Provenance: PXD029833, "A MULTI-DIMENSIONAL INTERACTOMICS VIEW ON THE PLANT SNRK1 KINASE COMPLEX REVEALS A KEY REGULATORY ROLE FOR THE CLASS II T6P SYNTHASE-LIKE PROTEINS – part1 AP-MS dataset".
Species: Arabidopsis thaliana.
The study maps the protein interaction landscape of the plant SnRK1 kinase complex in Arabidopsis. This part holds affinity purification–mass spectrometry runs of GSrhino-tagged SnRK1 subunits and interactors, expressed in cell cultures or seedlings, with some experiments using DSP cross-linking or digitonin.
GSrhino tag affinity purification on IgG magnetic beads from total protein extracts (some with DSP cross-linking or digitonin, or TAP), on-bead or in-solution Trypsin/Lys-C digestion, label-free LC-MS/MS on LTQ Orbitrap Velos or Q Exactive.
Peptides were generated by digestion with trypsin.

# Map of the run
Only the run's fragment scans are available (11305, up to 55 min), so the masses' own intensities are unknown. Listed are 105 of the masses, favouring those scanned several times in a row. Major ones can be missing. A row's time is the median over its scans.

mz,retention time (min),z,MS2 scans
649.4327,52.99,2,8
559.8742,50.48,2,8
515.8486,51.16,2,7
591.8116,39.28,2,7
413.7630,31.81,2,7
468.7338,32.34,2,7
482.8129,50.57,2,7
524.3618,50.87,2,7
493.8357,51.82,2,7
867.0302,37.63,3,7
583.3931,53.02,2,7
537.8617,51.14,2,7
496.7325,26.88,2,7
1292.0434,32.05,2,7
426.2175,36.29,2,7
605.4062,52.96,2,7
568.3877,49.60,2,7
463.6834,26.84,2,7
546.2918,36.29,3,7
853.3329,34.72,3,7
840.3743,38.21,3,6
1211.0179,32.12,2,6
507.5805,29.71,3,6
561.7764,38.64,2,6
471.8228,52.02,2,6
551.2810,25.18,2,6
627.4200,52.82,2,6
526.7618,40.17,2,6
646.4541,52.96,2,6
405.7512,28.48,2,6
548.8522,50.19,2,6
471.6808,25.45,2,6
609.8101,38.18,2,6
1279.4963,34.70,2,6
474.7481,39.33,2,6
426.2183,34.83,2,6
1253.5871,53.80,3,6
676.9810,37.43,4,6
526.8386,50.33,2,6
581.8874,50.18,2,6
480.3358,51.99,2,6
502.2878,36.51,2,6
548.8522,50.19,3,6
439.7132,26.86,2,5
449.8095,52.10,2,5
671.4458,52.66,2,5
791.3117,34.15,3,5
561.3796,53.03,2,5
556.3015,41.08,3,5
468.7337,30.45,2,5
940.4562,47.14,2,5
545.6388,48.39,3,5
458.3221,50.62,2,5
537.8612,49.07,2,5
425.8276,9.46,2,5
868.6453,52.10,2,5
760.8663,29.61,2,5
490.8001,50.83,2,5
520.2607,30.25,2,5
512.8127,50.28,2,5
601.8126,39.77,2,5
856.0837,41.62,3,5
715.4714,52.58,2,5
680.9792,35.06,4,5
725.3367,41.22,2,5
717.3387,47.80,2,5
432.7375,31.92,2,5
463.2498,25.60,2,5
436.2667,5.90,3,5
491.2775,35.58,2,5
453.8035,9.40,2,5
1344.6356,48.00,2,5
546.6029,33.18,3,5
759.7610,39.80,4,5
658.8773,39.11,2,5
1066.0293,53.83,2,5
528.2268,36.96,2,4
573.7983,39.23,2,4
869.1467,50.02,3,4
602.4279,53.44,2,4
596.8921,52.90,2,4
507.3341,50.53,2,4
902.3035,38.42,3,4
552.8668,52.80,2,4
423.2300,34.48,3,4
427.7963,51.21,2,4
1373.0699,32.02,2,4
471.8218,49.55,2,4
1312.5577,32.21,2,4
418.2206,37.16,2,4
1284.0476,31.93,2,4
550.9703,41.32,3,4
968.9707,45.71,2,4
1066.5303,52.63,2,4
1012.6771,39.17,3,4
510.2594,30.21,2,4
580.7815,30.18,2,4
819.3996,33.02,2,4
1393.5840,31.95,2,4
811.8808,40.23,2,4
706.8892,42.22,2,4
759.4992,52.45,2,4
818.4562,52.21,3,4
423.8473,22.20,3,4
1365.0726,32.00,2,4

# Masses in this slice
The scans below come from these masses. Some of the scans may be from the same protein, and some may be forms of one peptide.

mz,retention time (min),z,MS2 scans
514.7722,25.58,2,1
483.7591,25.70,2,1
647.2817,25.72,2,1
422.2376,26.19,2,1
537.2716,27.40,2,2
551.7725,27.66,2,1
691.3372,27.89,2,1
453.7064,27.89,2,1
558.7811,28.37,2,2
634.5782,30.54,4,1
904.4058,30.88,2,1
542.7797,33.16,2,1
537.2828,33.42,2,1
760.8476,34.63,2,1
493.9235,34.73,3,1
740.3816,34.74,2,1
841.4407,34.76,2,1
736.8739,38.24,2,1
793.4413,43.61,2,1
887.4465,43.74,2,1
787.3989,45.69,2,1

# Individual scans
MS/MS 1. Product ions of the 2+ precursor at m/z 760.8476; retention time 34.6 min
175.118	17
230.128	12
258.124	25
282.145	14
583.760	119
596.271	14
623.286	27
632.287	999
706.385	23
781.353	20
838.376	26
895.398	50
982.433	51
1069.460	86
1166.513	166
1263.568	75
Peptide matches:
1) WAPPSSGGGGASGGGYR [high]
Protein: DEAD-box ATP-dependent RNA helicase 11 (RH11, Q8LA13)
Identified fragments: y1 175.118, y6 596.271, y9 781.353, y10 838.376, y11 895.398, y12 982.433, y14 1166.513, y14^2 583.760, y15 1263.568, y15^2 632.287, b2 258.124, b13 1069.460, y15-18^2 623.286, a2 230.128, PPS internal 282.145

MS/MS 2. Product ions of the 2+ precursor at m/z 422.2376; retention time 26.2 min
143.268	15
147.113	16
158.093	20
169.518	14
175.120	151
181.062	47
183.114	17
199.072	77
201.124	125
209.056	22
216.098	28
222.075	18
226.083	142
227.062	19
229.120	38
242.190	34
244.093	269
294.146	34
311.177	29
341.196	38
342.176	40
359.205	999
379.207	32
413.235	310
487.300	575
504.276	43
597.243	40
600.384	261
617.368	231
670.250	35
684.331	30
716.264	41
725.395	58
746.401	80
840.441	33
Peptide matches:
1) ENIKPSR [medium]
Protein: Pentatricopeptide repeat-containing protein At3g15590, mitochondrial (At3g15590, Q9LRP6), if the peptide is right
Identified fragments: y1 175.120, y3 359.205, y4 487.300, y5 600.384, b2 244.093, y1-17 158.093, y3-18 341.196, y3-17 342.176, b2-18 226.083, a2 216.098, precursor-18^2 413.235

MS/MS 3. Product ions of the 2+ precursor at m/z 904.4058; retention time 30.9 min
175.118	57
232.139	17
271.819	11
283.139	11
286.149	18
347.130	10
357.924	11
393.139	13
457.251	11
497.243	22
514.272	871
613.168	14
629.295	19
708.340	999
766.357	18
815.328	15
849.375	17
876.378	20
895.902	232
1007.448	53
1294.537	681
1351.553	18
Peptide matches:
1) GGYDGPQGR[+14.0157]GGYDGPQGR [very low]
Protein: DNA/RNA-binding protein Alba-like domain-containing protein (AN1_LOCUS6637, A0A654EPD5), if the peptide is right
Identified fragments: y1 175.118, y2 232.139, y4 457.251, y5 514.272, y6 629.295, y8 849.375, y14^2 708.340, b4 393.139, b13 1294.537, b14 1351.553, y5-17 497.243, precursor-17^2 895.902, GPQ internal 283.139

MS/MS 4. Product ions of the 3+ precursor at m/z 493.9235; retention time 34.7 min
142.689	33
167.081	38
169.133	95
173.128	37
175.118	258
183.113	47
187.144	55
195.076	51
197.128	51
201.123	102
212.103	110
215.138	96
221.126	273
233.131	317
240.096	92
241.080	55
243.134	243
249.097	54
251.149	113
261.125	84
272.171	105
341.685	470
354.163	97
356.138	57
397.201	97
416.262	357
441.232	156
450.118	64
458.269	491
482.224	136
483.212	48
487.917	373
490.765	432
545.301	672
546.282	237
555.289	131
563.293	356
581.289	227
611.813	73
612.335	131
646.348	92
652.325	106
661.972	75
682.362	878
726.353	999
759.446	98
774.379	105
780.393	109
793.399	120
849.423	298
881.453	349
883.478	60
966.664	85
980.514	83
Peptide matches:
1) QELEVAQHELQR [high]
Protein: Protein FLX-like 1 (FLXL1, Q93V84)
Identified fragments: y1 175.118, y3 416.262, y4 545.301, y5 682.362, y5^2 341.685, y7 881.453, y7^2 441.232, y8 980.514, y8^2 490.765, y9^2 555.289, y6-17 793.399, y6-17^2 397.201, y9-18^2 546.282, b2-18 240.096, b2-17 241.080, b3-17 354.163, b4-18 482.224, b4-17 483.212, b5-18 581.289, b6-18 652.325, b7-18 780.393, precursor-18^3 487.917, EL-28 internal 215.138, EL internal 243.134

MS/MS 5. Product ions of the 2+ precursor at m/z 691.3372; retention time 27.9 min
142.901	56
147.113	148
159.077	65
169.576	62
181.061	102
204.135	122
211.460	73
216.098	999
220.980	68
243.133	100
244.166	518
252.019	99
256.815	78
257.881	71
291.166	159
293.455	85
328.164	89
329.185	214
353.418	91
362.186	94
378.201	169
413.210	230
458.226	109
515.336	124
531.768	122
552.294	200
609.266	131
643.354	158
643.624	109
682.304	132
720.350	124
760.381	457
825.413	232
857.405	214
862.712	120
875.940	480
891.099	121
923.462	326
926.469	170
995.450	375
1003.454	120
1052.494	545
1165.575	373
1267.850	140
Peptide matches: unidentified

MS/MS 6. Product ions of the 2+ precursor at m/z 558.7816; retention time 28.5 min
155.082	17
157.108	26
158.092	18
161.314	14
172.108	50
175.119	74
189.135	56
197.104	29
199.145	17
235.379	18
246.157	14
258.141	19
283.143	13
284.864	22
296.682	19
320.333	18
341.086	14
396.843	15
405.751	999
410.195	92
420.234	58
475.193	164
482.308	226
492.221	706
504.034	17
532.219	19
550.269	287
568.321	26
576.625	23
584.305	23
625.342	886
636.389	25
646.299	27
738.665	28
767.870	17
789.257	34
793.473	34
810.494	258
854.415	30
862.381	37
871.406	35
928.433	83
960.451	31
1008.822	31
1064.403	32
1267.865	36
Peptide matches:
1) RGYDGPPQGR[+14.0157] [fairly high]
Protein: DNA/RNA-binding protein Alba-like domain-containing protein (AN1_LOCUS6637, A0A654EPD5)
Identified fragments: y1 189.135, y2 246.157, y5 568.321, y6 625.342, y9 960.451, b4 492.221, b6 646.299, b8 871.406, b9 928.433, y1-17 172.108, b2-17 197.104, b4-17 475.193, b5-17 532.219, precursor-17^2 550.269, GP internal 155.082

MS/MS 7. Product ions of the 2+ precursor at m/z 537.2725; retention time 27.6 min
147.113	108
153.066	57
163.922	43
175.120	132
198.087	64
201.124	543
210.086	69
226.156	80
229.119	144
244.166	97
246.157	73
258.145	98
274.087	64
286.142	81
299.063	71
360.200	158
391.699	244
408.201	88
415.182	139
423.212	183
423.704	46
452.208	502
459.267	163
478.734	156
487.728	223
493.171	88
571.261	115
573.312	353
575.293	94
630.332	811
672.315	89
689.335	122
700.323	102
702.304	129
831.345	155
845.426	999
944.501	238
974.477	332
Peptide matches:
1) VEGVNHYQK [fairly high]
Protein: NADH dehydrogenase [ubiquinone] 1 beta subcomplex subunit 10-B (At3g18410, Q94C12) (or a close relative)
Identified fragments: y1 147.113, y4 575.293, y5 689.335, y7 845.426, y7^2 423.212, y8 974.477, b2 229.119, b3 286.142, y5-17 672.315, y8-18^2 478.734, a2 201.124, a3 258.145, GVNH internal 408.201

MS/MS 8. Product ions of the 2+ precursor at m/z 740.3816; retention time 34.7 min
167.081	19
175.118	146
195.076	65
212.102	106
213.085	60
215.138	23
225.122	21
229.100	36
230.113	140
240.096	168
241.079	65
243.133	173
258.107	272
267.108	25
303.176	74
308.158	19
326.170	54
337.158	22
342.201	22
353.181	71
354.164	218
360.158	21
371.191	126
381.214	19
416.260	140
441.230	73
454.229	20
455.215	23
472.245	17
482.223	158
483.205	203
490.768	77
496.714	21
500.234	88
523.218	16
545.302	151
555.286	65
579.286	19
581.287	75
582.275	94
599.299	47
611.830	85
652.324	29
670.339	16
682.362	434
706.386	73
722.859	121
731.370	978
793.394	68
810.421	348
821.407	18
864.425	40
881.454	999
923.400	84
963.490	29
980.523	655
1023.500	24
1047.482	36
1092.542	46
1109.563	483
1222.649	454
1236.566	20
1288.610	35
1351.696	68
Same neutral mass as scan 4, in a different charge state and at about the same time. Recurring here: scan 4's y3, y4, y5, y7, y7^2, y8, y8^2 and y9^2.
Peptide matches:
1) QELEVAQHELQR [high]
Protein: Protein FLX-like 1 (FLXL1, Q93V84)
Identified fragments: y1 175.118, y2 303.176, y3 416.260, y4 545.302, y5 682.362, y6 810.421, y7 881.454, y7^2 441.230, y8 980.523, y8^2 490.768, y9 1109.563, y9^2 555.286, y10 1222.649, y10^2 611.830, y11 1351.696, b2 258.107, b3 371.191, b4 500.234, b5 599.299, b6 670.339, y6-17 793.394, y7-17 864.425, y8-17 963.490, y9-17 1092.542, b2-18 240.096, b2-17 241.079, b3-18 353.181, b3-17 354.164, b4-18 482.223, b4-17 483.205, b5-18 581.287, b5-17 582.275, b6-18 652.324, b11-17 1288.610, a2 230.113, precursor-18^2 731.370, EL-28 internal 215.138, EL-18 internal 225.122, EL internal 243.133, HE internal 267.108, AQH internal 337.158, LEV internal 342.201

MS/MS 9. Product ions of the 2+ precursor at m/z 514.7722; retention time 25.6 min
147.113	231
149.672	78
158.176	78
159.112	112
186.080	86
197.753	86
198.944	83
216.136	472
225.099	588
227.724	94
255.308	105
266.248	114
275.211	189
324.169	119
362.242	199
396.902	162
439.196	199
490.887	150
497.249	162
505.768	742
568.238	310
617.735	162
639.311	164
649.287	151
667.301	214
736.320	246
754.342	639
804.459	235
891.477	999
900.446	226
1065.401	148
Peptide matches:
1) HSVDEVSKK [high]
Protein: Serine-threonine kinase receptor-associated protein (At1g52730, Q9SSS7)
Identified fragments: y1 147.113, y2 275.211, y3 362.242, y7 804.459, y8 891.477, b2 225.099, b3 324.169, b4 439.196, b5 568.238, b6 667.301, b7 754.342, a6 639.311, precursor-18^2 505.768, SK internal 216.136

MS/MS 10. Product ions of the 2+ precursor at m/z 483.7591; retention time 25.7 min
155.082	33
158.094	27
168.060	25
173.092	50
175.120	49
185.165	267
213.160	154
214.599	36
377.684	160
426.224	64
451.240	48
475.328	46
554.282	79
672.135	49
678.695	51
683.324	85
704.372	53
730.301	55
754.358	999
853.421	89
Peptide matches:
1) IVAEQHNR [high]
Protein: 5'-3' exoribonuclease 4 (XRN4, Q9FQ04)
Identified fragments: y1 175.120, y3 426.224, y4 554.282, y5 683.324, y6 754.358, y6^2 377.684, y7 853.421, b2 213.160, y1-17 158.094, a2 185.165

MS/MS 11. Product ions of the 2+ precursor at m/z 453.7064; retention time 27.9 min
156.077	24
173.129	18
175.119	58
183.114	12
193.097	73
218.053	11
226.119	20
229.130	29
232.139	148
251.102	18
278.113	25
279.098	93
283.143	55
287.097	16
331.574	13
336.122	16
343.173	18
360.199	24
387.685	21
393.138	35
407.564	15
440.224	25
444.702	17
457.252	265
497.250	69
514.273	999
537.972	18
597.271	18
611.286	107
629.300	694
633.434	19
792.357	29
Peptide matches:
1) GGYDGPQGR [high]
Protein: DNA/RNA-binding protein Alba-like domain-containing protein (AN1_LOCUS6637, A0A654EPD5)
Identified fragments: y1 175.119, y2 232.139, y3 360.199, y4 457.252, y4^2 229.130, y5 514.273, y6 629.300, y7 792.357, b3 278.113, b4 393.138, y3-17 343.173, y4-17 440.224, y5-17 497.250, y6-18 611.286, precursor-18^2 444.702, PQ internal 226.119, YD-28 internal 251.102, YD internal 279.098

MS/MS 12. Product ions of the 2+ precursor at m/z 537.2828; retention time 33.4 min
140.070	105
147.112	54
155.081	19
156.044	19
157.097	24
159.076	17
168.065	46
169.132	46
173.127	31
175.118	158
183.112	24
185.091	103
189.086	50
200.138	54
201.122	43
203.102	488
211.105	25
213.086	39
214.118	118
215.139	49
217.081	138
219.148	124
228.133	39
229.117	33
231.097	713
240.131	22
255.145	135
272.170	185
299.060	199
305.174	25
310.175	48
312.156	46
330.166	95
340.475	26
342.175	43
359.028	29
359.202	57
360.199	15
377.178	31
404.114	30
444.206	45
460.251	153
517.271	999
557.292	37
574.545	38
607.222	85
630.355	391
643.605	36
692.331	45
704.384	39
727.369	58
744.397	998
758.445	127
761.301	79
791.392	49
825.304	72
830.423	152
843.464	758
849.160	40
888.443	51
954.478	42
Peptide matches:
1) TEVNLGTSPR [high]
Protein: Transcriptional corepressor LEUNIG_HOMOLOG (LUH, O48847)
Identified fragments: y1 175.118, y2 272.170, y3 359.202, y4 460.251, y5 517.271, y6 630.355, y7 744.397, y8 843.464, b2 231.097, b3 330.166, b4 444.206, b5 557.292, y2-17 255.145, y3-17 342.175, y7-17 727.369, b2-18 213.086, b3-18 312.156, a2 203.102, SP-28 internal 157.097, GT internal 159.076, SP internal 185.091, TS internal 189.086, NL-28 internal 200.138, EV-28 internal 201.122, EV-18 internal 211.105, VN internal 214.118, NL internal 228.133, EV internal 229.117

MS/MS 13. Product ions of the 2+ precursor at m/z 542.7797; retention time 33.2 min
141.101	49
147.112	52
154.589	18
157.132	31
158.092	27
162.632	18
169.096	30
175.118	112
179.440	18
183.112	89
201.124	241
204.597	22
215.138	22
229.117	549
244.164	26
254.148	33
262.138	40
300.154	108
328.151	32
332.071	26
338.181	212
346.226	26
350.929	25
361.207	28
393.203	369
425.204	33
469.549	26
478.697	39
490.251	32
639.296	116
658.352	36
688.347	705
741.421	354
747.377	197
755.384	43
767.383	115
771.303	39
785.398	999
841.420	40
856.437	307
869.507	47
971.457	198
Peptide matches:
1) LDAPPTEVDK [high]
Protein: Serine-threonine kinase receptor-associated protein (At1g52730, Q9SSS7)
Identified fragments: y1 147.112, y2 262.138, y3 361.207, y4 490.251, y6 688.347, y7 785.398, y7^2 393.203, y8 856.437, y9 971.457, b2 229.117, b3 300.154, y7-18 767.383, a2 201.124, AP-28 internal 141.101, AP internal 169.096, PTE internal 328.151, PPTEVD internal 639.296

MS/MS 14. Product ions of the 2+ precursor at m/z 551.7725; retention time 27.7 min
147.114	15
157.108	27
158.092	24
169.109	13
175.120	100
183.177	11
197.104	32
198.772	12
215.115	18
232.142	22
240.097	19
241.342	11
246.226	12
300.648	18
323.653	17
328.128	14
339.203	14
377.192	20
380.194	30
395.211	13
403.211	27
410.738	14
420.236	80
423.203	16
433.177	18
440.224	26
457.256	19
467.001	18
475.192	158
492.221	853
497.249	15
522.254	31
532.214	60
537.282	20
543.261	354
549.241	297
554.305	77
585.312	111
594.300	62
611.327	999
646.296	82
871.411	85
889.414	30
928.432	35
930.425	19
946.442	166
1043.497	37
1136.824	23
Compared with scan 6, the neutral mass is about 14.02 Da lighter. Shared peaks include that scan's b4, b6, b8 and b9. Shifted by that mass: scan 6's y1 to 175.120, y2 to 232.142, y5 to 554.305, y6 to 611.327, y9 to 946.442.
Peptide matches:
1) RGYDGPPQGR [high]
Protein: DNA/RNA-binding protein Alba-like domain-containing protein (AN1_LOCUS6637, A0A654EPD5)
Identified fragments: y1 175.120, y2 232.142, y4 457.256, y5 554.305, y6 611.327, y8 889.414, y9 946.442, b3 377.192, b4 492.221, b5 549.241, b6 646.296, b6^2 323.653, b8 871.411, b9 928.432, y1-18 157.108, y1-17 158.092, y2-17 215.115, y4-17 440.224, y5-17 537.282, y6-17 594.300, b2-17 197.104, b4-17 475.192, b5-17 532.214, precursor-17^2 543.261, GPPQ internal 380.194, YDGP internal 433.177

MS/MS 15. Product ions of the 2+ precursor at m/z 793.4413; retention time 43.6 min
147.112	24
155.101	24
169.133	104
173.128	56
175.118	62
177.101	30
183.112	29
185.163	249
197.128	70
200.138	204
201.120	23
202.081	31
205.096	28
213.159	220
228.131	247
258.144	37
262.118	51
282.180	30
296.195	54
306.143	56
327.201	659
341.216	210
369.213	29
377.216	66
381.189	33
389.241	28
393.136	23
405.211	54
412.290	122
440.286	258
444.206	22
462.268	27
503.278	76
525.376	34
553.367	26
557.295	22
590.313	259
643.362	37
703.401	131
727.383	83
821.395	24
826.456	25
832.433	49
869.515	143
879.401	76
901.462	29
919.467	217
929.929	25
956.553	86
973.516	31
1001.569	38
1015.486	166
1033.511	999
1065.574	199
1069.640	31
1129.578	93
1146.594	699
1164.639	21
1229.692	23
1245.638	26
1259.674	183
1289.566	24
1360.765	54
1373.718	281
Peptide matches:
1) VLNLINSEISNLEK [high]
Protein: Calcyclin-binding protein (At1g30070, F4I4Q9)
Identified fragments: y1 147.112, y3 389.241, y4 503.278, y5 590.313, y6 703.401, y7 832.433, y8 919.467, y9 1033.511, y10 1146.594, y11 1259.674, y12 1373.718, b2 213.159, b3 327.201, b4 440.286, b5 553.367, y2-18 258.144, y8-18 901.462, y10-17 1129.578, a2 185.163, a4 412.290, a5 525.376, LN-28 internal 200.138, NS internal 202.081, LN internal 228.131, LNL internal 341.216, INSE internal 444.206

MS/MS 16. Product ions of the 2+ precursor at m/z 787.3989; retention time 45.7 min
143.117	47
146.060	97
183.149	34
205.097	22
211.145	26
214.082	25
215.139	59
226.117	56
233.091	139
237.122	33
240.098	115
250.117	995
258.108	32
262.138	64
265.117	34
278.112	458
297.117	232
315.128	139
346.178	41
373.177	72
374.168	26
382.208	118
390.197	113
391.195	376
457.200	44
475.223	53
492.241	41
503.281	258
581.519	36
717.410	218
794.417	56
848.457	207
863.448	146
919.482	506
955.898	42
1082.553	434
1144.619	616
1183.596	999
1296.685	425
Peptide matches:
1) NYITYAMTLLQDK [high]
Protein: DNA/RNA-binding protein Alba-like domain-containing protein (AN1_LOCUS6637, A0A654EPD5)
Identified fragments: y2 262.138, y3 390.197, y4 503.281, y6 717.410, y7 848.457, y8 919.482, y9 1082.553, y10 1183.596, y11 1296.685, b2 278.112, b3 391.195, b4 492.241, b3-17 374.168, b4-17 475.223, a2 250.117, IT internal 215.139, TY-28 internal 237.122, TY internal 265.117, MTL internal 346.178

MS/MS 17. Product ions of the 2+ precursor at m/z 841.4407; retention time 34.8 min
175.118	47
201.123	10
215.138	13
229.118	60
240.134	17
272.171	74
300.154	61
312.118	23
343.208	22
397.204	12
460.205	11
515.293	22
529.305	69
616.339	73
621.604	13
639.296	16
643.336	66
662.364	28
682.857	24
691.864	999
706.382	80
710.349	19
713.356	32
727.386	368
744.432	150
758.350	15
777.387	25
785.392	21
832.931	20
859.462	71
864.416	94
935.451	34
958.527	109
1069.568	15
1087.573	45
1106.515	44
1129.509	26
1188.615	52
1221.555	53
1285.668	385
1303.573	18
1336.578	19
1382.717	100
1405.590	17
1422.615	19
Against scan 13, the neutral mass is about 597.32 Da heavier. The peaks in common include that scan's b2 and b3. Moved by the same mass: that scan's y1 to 744.432 (y7 here), y2 to 859.462 (y8 here), y3 to 958.527 (y9 here), y4 to 1087.573 (y10 here), y6 to 1285.668 (y12 here).
Peptide matches:
1) LDAPPTEVDKSPGSIR [high]
Protein: Serine-threonine kinase receptor-associated protein (At1g52730, Q9SSS7)
Identified fragments: y1 175.118, y5 529.305, y6 616.339, y7 744.432, y8 859.462, y9 958.527, y10 1087.573, y11 1188.615, y12 1285.668, y12^2 643.336, y13 1382.717, y13^2 691.864, y14^2 727.386, b2 229.118, b3 300.154, b4 397.204, y10-18 1069.568, y13-18^2 682.857, a2 201.123, precursor-17^2 832.931, PPTEVD internal 639.296

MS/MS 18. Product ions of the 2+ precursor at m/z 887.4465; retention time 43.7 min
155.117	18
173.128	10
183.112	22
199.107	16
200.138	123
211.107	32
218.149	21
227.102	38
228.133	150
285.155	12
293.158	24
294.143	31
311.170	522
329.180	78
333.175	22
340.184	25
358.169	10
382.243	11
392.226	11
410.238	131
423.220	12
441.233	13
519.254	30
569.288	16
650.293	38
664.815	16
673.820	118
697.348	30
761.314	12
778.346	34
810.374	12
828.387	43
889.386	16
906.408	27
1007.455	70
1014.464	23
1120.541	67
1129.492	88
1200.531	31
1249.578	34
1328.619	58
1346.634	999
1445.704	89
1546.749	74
Peptide matches:
1) NLTVPELTQQMWDAK [high]
Protein: Tubulin beta-7 chain (TUBB7, P29515)
Identified fragments: y2 218.149, y3 333.175, y4 519.254, y5 650.293, y6 778.346, y7 906.408, y8 1007.455, y9 1120.541, y10 1249.578, y11 1346.634, y11^2 673.820, y12 1445.704, y13 1546.749, b2 228.133, b3 329.180, y7-17 889.386, y11-18 1328.619, y11-18^2 664.815, b2-17 211.107, b3-18 311.170, b4-18 410.238, a2 200.138, PE-28 internal 199.107, PE internal 227.102, PEL internal 340.184, TQQ internal 358.169, PELT internal 441.233, PELTQ internal 569.288, PELTQQ internal 697.348

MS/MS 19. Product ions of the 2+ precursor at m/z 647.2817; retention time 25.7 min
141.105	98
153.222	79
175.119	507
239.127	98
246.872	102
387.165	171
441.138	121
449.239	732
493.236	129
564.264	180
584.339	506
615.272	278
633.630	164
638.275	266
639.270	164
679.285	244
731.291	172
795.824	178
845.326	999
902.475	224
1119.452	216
Peptide matches:
1) RDDLDDDHHR [high]
Protein: Splicing factor U2af large subunit B (U2AF65B, Q8L716)
Identified fragments: y1 175.119, y3 449.239, y4 564.264, y5 679.285, b3 387.165, b5 615.272, b7 845.326, b9 1119.452, precursor-18^2 638.275

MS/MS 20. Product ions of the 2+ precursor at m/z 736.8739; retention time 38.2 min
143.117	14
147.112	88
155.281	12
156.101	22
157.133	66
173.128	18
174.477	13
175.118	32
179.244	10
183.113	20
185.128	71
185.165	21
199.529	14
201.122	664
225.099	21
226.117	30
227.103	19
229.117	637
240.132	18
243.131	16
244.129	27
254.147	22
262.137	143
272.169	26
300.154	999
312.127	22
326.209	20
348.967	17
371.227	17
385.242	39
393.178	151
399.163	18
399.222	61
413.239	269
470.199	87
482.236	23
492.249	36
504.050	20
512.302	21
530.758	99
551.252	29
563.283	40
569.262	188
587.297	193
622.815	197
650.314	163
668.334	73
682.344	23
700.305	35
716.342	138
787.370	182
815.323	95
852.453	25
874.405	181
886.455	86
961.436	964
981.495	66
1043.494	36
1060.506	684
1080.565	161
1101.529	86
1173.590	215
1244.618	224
Peptide matches:
1) DIALVSSHSAVMDK [high]
Protein: Flocculation protein (DUF1296) (At3g07660, Q0WUY5)
Identified fragments: y1 147.112, y2 262.137, y3 393.178, y4 492.249, y5 563.283, y6 650.314, y7 787.370, y8 874.405, y9 961.436, y10 1060.506, y10^2 530.758, y11 1173.590, y11^2 587.297, y12 1244.618, y12^2 622.815, b2 229.117, b3 300.154, b4 413.239, b5 512.302, b10 981.495, b11 1080.565, y2-18 244.129, a2 201.122, a4 385.242, IA-28 internal 157.133, IA internal 185.128, SH internal 225.099, SSH internal 312.127, ALVS internal 371.227, SSHS internal 399.163

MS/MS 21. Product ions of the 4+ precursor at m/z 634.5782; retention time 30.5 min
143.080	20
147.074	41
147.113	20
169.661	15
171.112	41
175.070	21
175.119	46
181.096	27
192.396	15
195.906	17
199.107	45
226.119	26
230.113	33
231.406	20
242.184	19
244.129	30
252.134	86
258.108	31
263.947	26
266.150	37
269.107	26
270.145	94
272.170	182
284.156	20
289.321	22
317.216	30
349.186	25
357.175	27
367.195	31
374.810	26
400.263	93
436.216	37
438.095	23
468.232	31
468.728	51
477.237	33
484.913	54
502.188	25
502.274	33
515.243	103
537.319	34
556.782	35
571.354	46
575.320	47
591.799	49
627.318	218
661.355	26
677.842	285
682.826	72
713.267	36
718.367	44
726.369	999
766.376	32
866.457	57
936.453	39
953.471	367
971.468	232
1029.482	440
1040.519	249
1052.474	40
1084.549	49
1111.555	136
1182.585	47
Peptide matches:
1) SSTNKPPATSIPTAAASSSQNHKPR [high]
Protein: hypothetical protein (AT9943_LOCUS11762, A0A7G2EKI9)
Identified fragments: y1 175.119, y2 272.170, y3 400.263, y4 537.319, y7 866.457, y9 1040.519, y10 1111.555, y11 1182.585, y11^2 591.799, y12^2 627.318, y13^2 677.842, y14^2 726.369, b2 175.070, b10 971.468, b11 1084.549, y8-17 936.453, y8-17^2 468.728, b3-18 258.108, b8-17 766.376, b10-18 953.471, b10-18^2 477.237, a2 147.074, AA internal 143.080, PT-28 internal 171.112, PT-18 internal 181.096, PT internal 199.107, TAA-18 internal 226.119, AAS internal 230.113, TAA internal 244.129, PAT-18 internal 252.134, PPA internal 266.150, PAT internal 270.145, PATS internal 357.175, PPAT internal 367.195

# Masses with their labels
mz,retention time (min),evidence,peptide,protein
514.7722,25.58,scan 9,HSVDEVSKK,Serine-threonine kinase receptor-associated protein (Q9SSS7)
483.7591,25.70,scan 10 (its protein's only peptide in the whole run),IVAEQHNR,XRN4 (rests on one peptide)
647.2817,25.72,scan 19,RDDLDDDHHR,U2AF65B
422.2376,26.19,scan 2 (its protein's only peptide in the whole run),ENIKPSR (uncertain),"At3g15590, if the peptide is right (rests on one peptide)"
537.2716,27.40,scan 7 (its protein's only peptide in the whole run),VEGVNHYQK,At3g18410 (or a close relative) (rests on one peptide)
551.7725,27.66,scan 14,RGYDGPPQGR,DNA/RNA-binding protein Alba-like domain-containing protein (A0A654EPD5)
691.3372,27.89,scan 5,unknown,-
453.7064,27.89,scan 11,GGYDGPQGR,DNA/RNA-binding protein Alba-like domain-containing protein (A0A654EPD5)
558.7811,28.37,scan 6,RGYDGPPQGR[+14.0157],DNA/RNA-binding protein Alba-like domain-containing protein (A0A654EPD5)
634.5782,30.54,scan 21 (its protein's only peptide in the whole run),SSTNKPPATSIPTAAASSSQNHKPR,hypothetical protein (A0A7G2EKI9) (rests on one peptide)
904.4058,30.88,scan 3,GGYDGPQGR[+14.0157]GGYDGPQGR (only a guess),"DNA/RNA-binding protein Alba-like domain-containing protein (A0A654EPD5), if the peptide is right"
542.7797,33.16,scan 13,LDAPPTEVDK,Serine-threonine kinase receptor-associated protein (Q9SSS7)
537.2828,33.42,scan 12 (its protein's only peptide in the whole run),TEVNLGTSPR,LUH (rests on one peptide)
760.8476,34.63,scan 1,WAPPSSGGGGASGGGYR,RH11
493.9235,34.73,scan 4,QELEVAQHELQR,FLXL1
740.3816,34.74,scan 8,QELEVAQHELQR,FLXL1
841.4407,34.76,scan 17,LDAPPTEVDKSPGSIR,Serine-threonine kinase receptor-associated protein (Q9SSS7)
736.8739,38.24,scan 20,DIALVSSHSAVMDK,Flocculation protein (DUF1296) (Q0WUY5)
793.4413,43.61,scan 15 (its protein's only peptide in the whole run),VLNLINSEISNLEK,Calcyclin-binding protein (F4I4Q9) (rests on one peptide)
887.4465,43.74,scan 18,NLTVPELTQQMWDAK,TUBB7
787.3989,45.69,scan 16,NYITYAMTLLQDK,DNA/RNA-binding protein Alba-like domain-containing protein (A0A654EPD5)

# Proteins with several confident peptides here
- Scans 6, 11, 14 and 16: 3 peptides of DNA/RNA-binding protein Alba-like domain-containing protein (AN1_LOCUS6637, A0A654EPD5). These scans cover residues 31-43, 248-256 and 266-275 of its 350 residues. Scan 3 may belong here too.
- Scans 9, 13 and 17: 3 peptides of Serine-threonine kinase receptor-associated protein (At1g52730, Q9SSS7). These scans cover residues 134-149 and 316-324 of its 343 residues.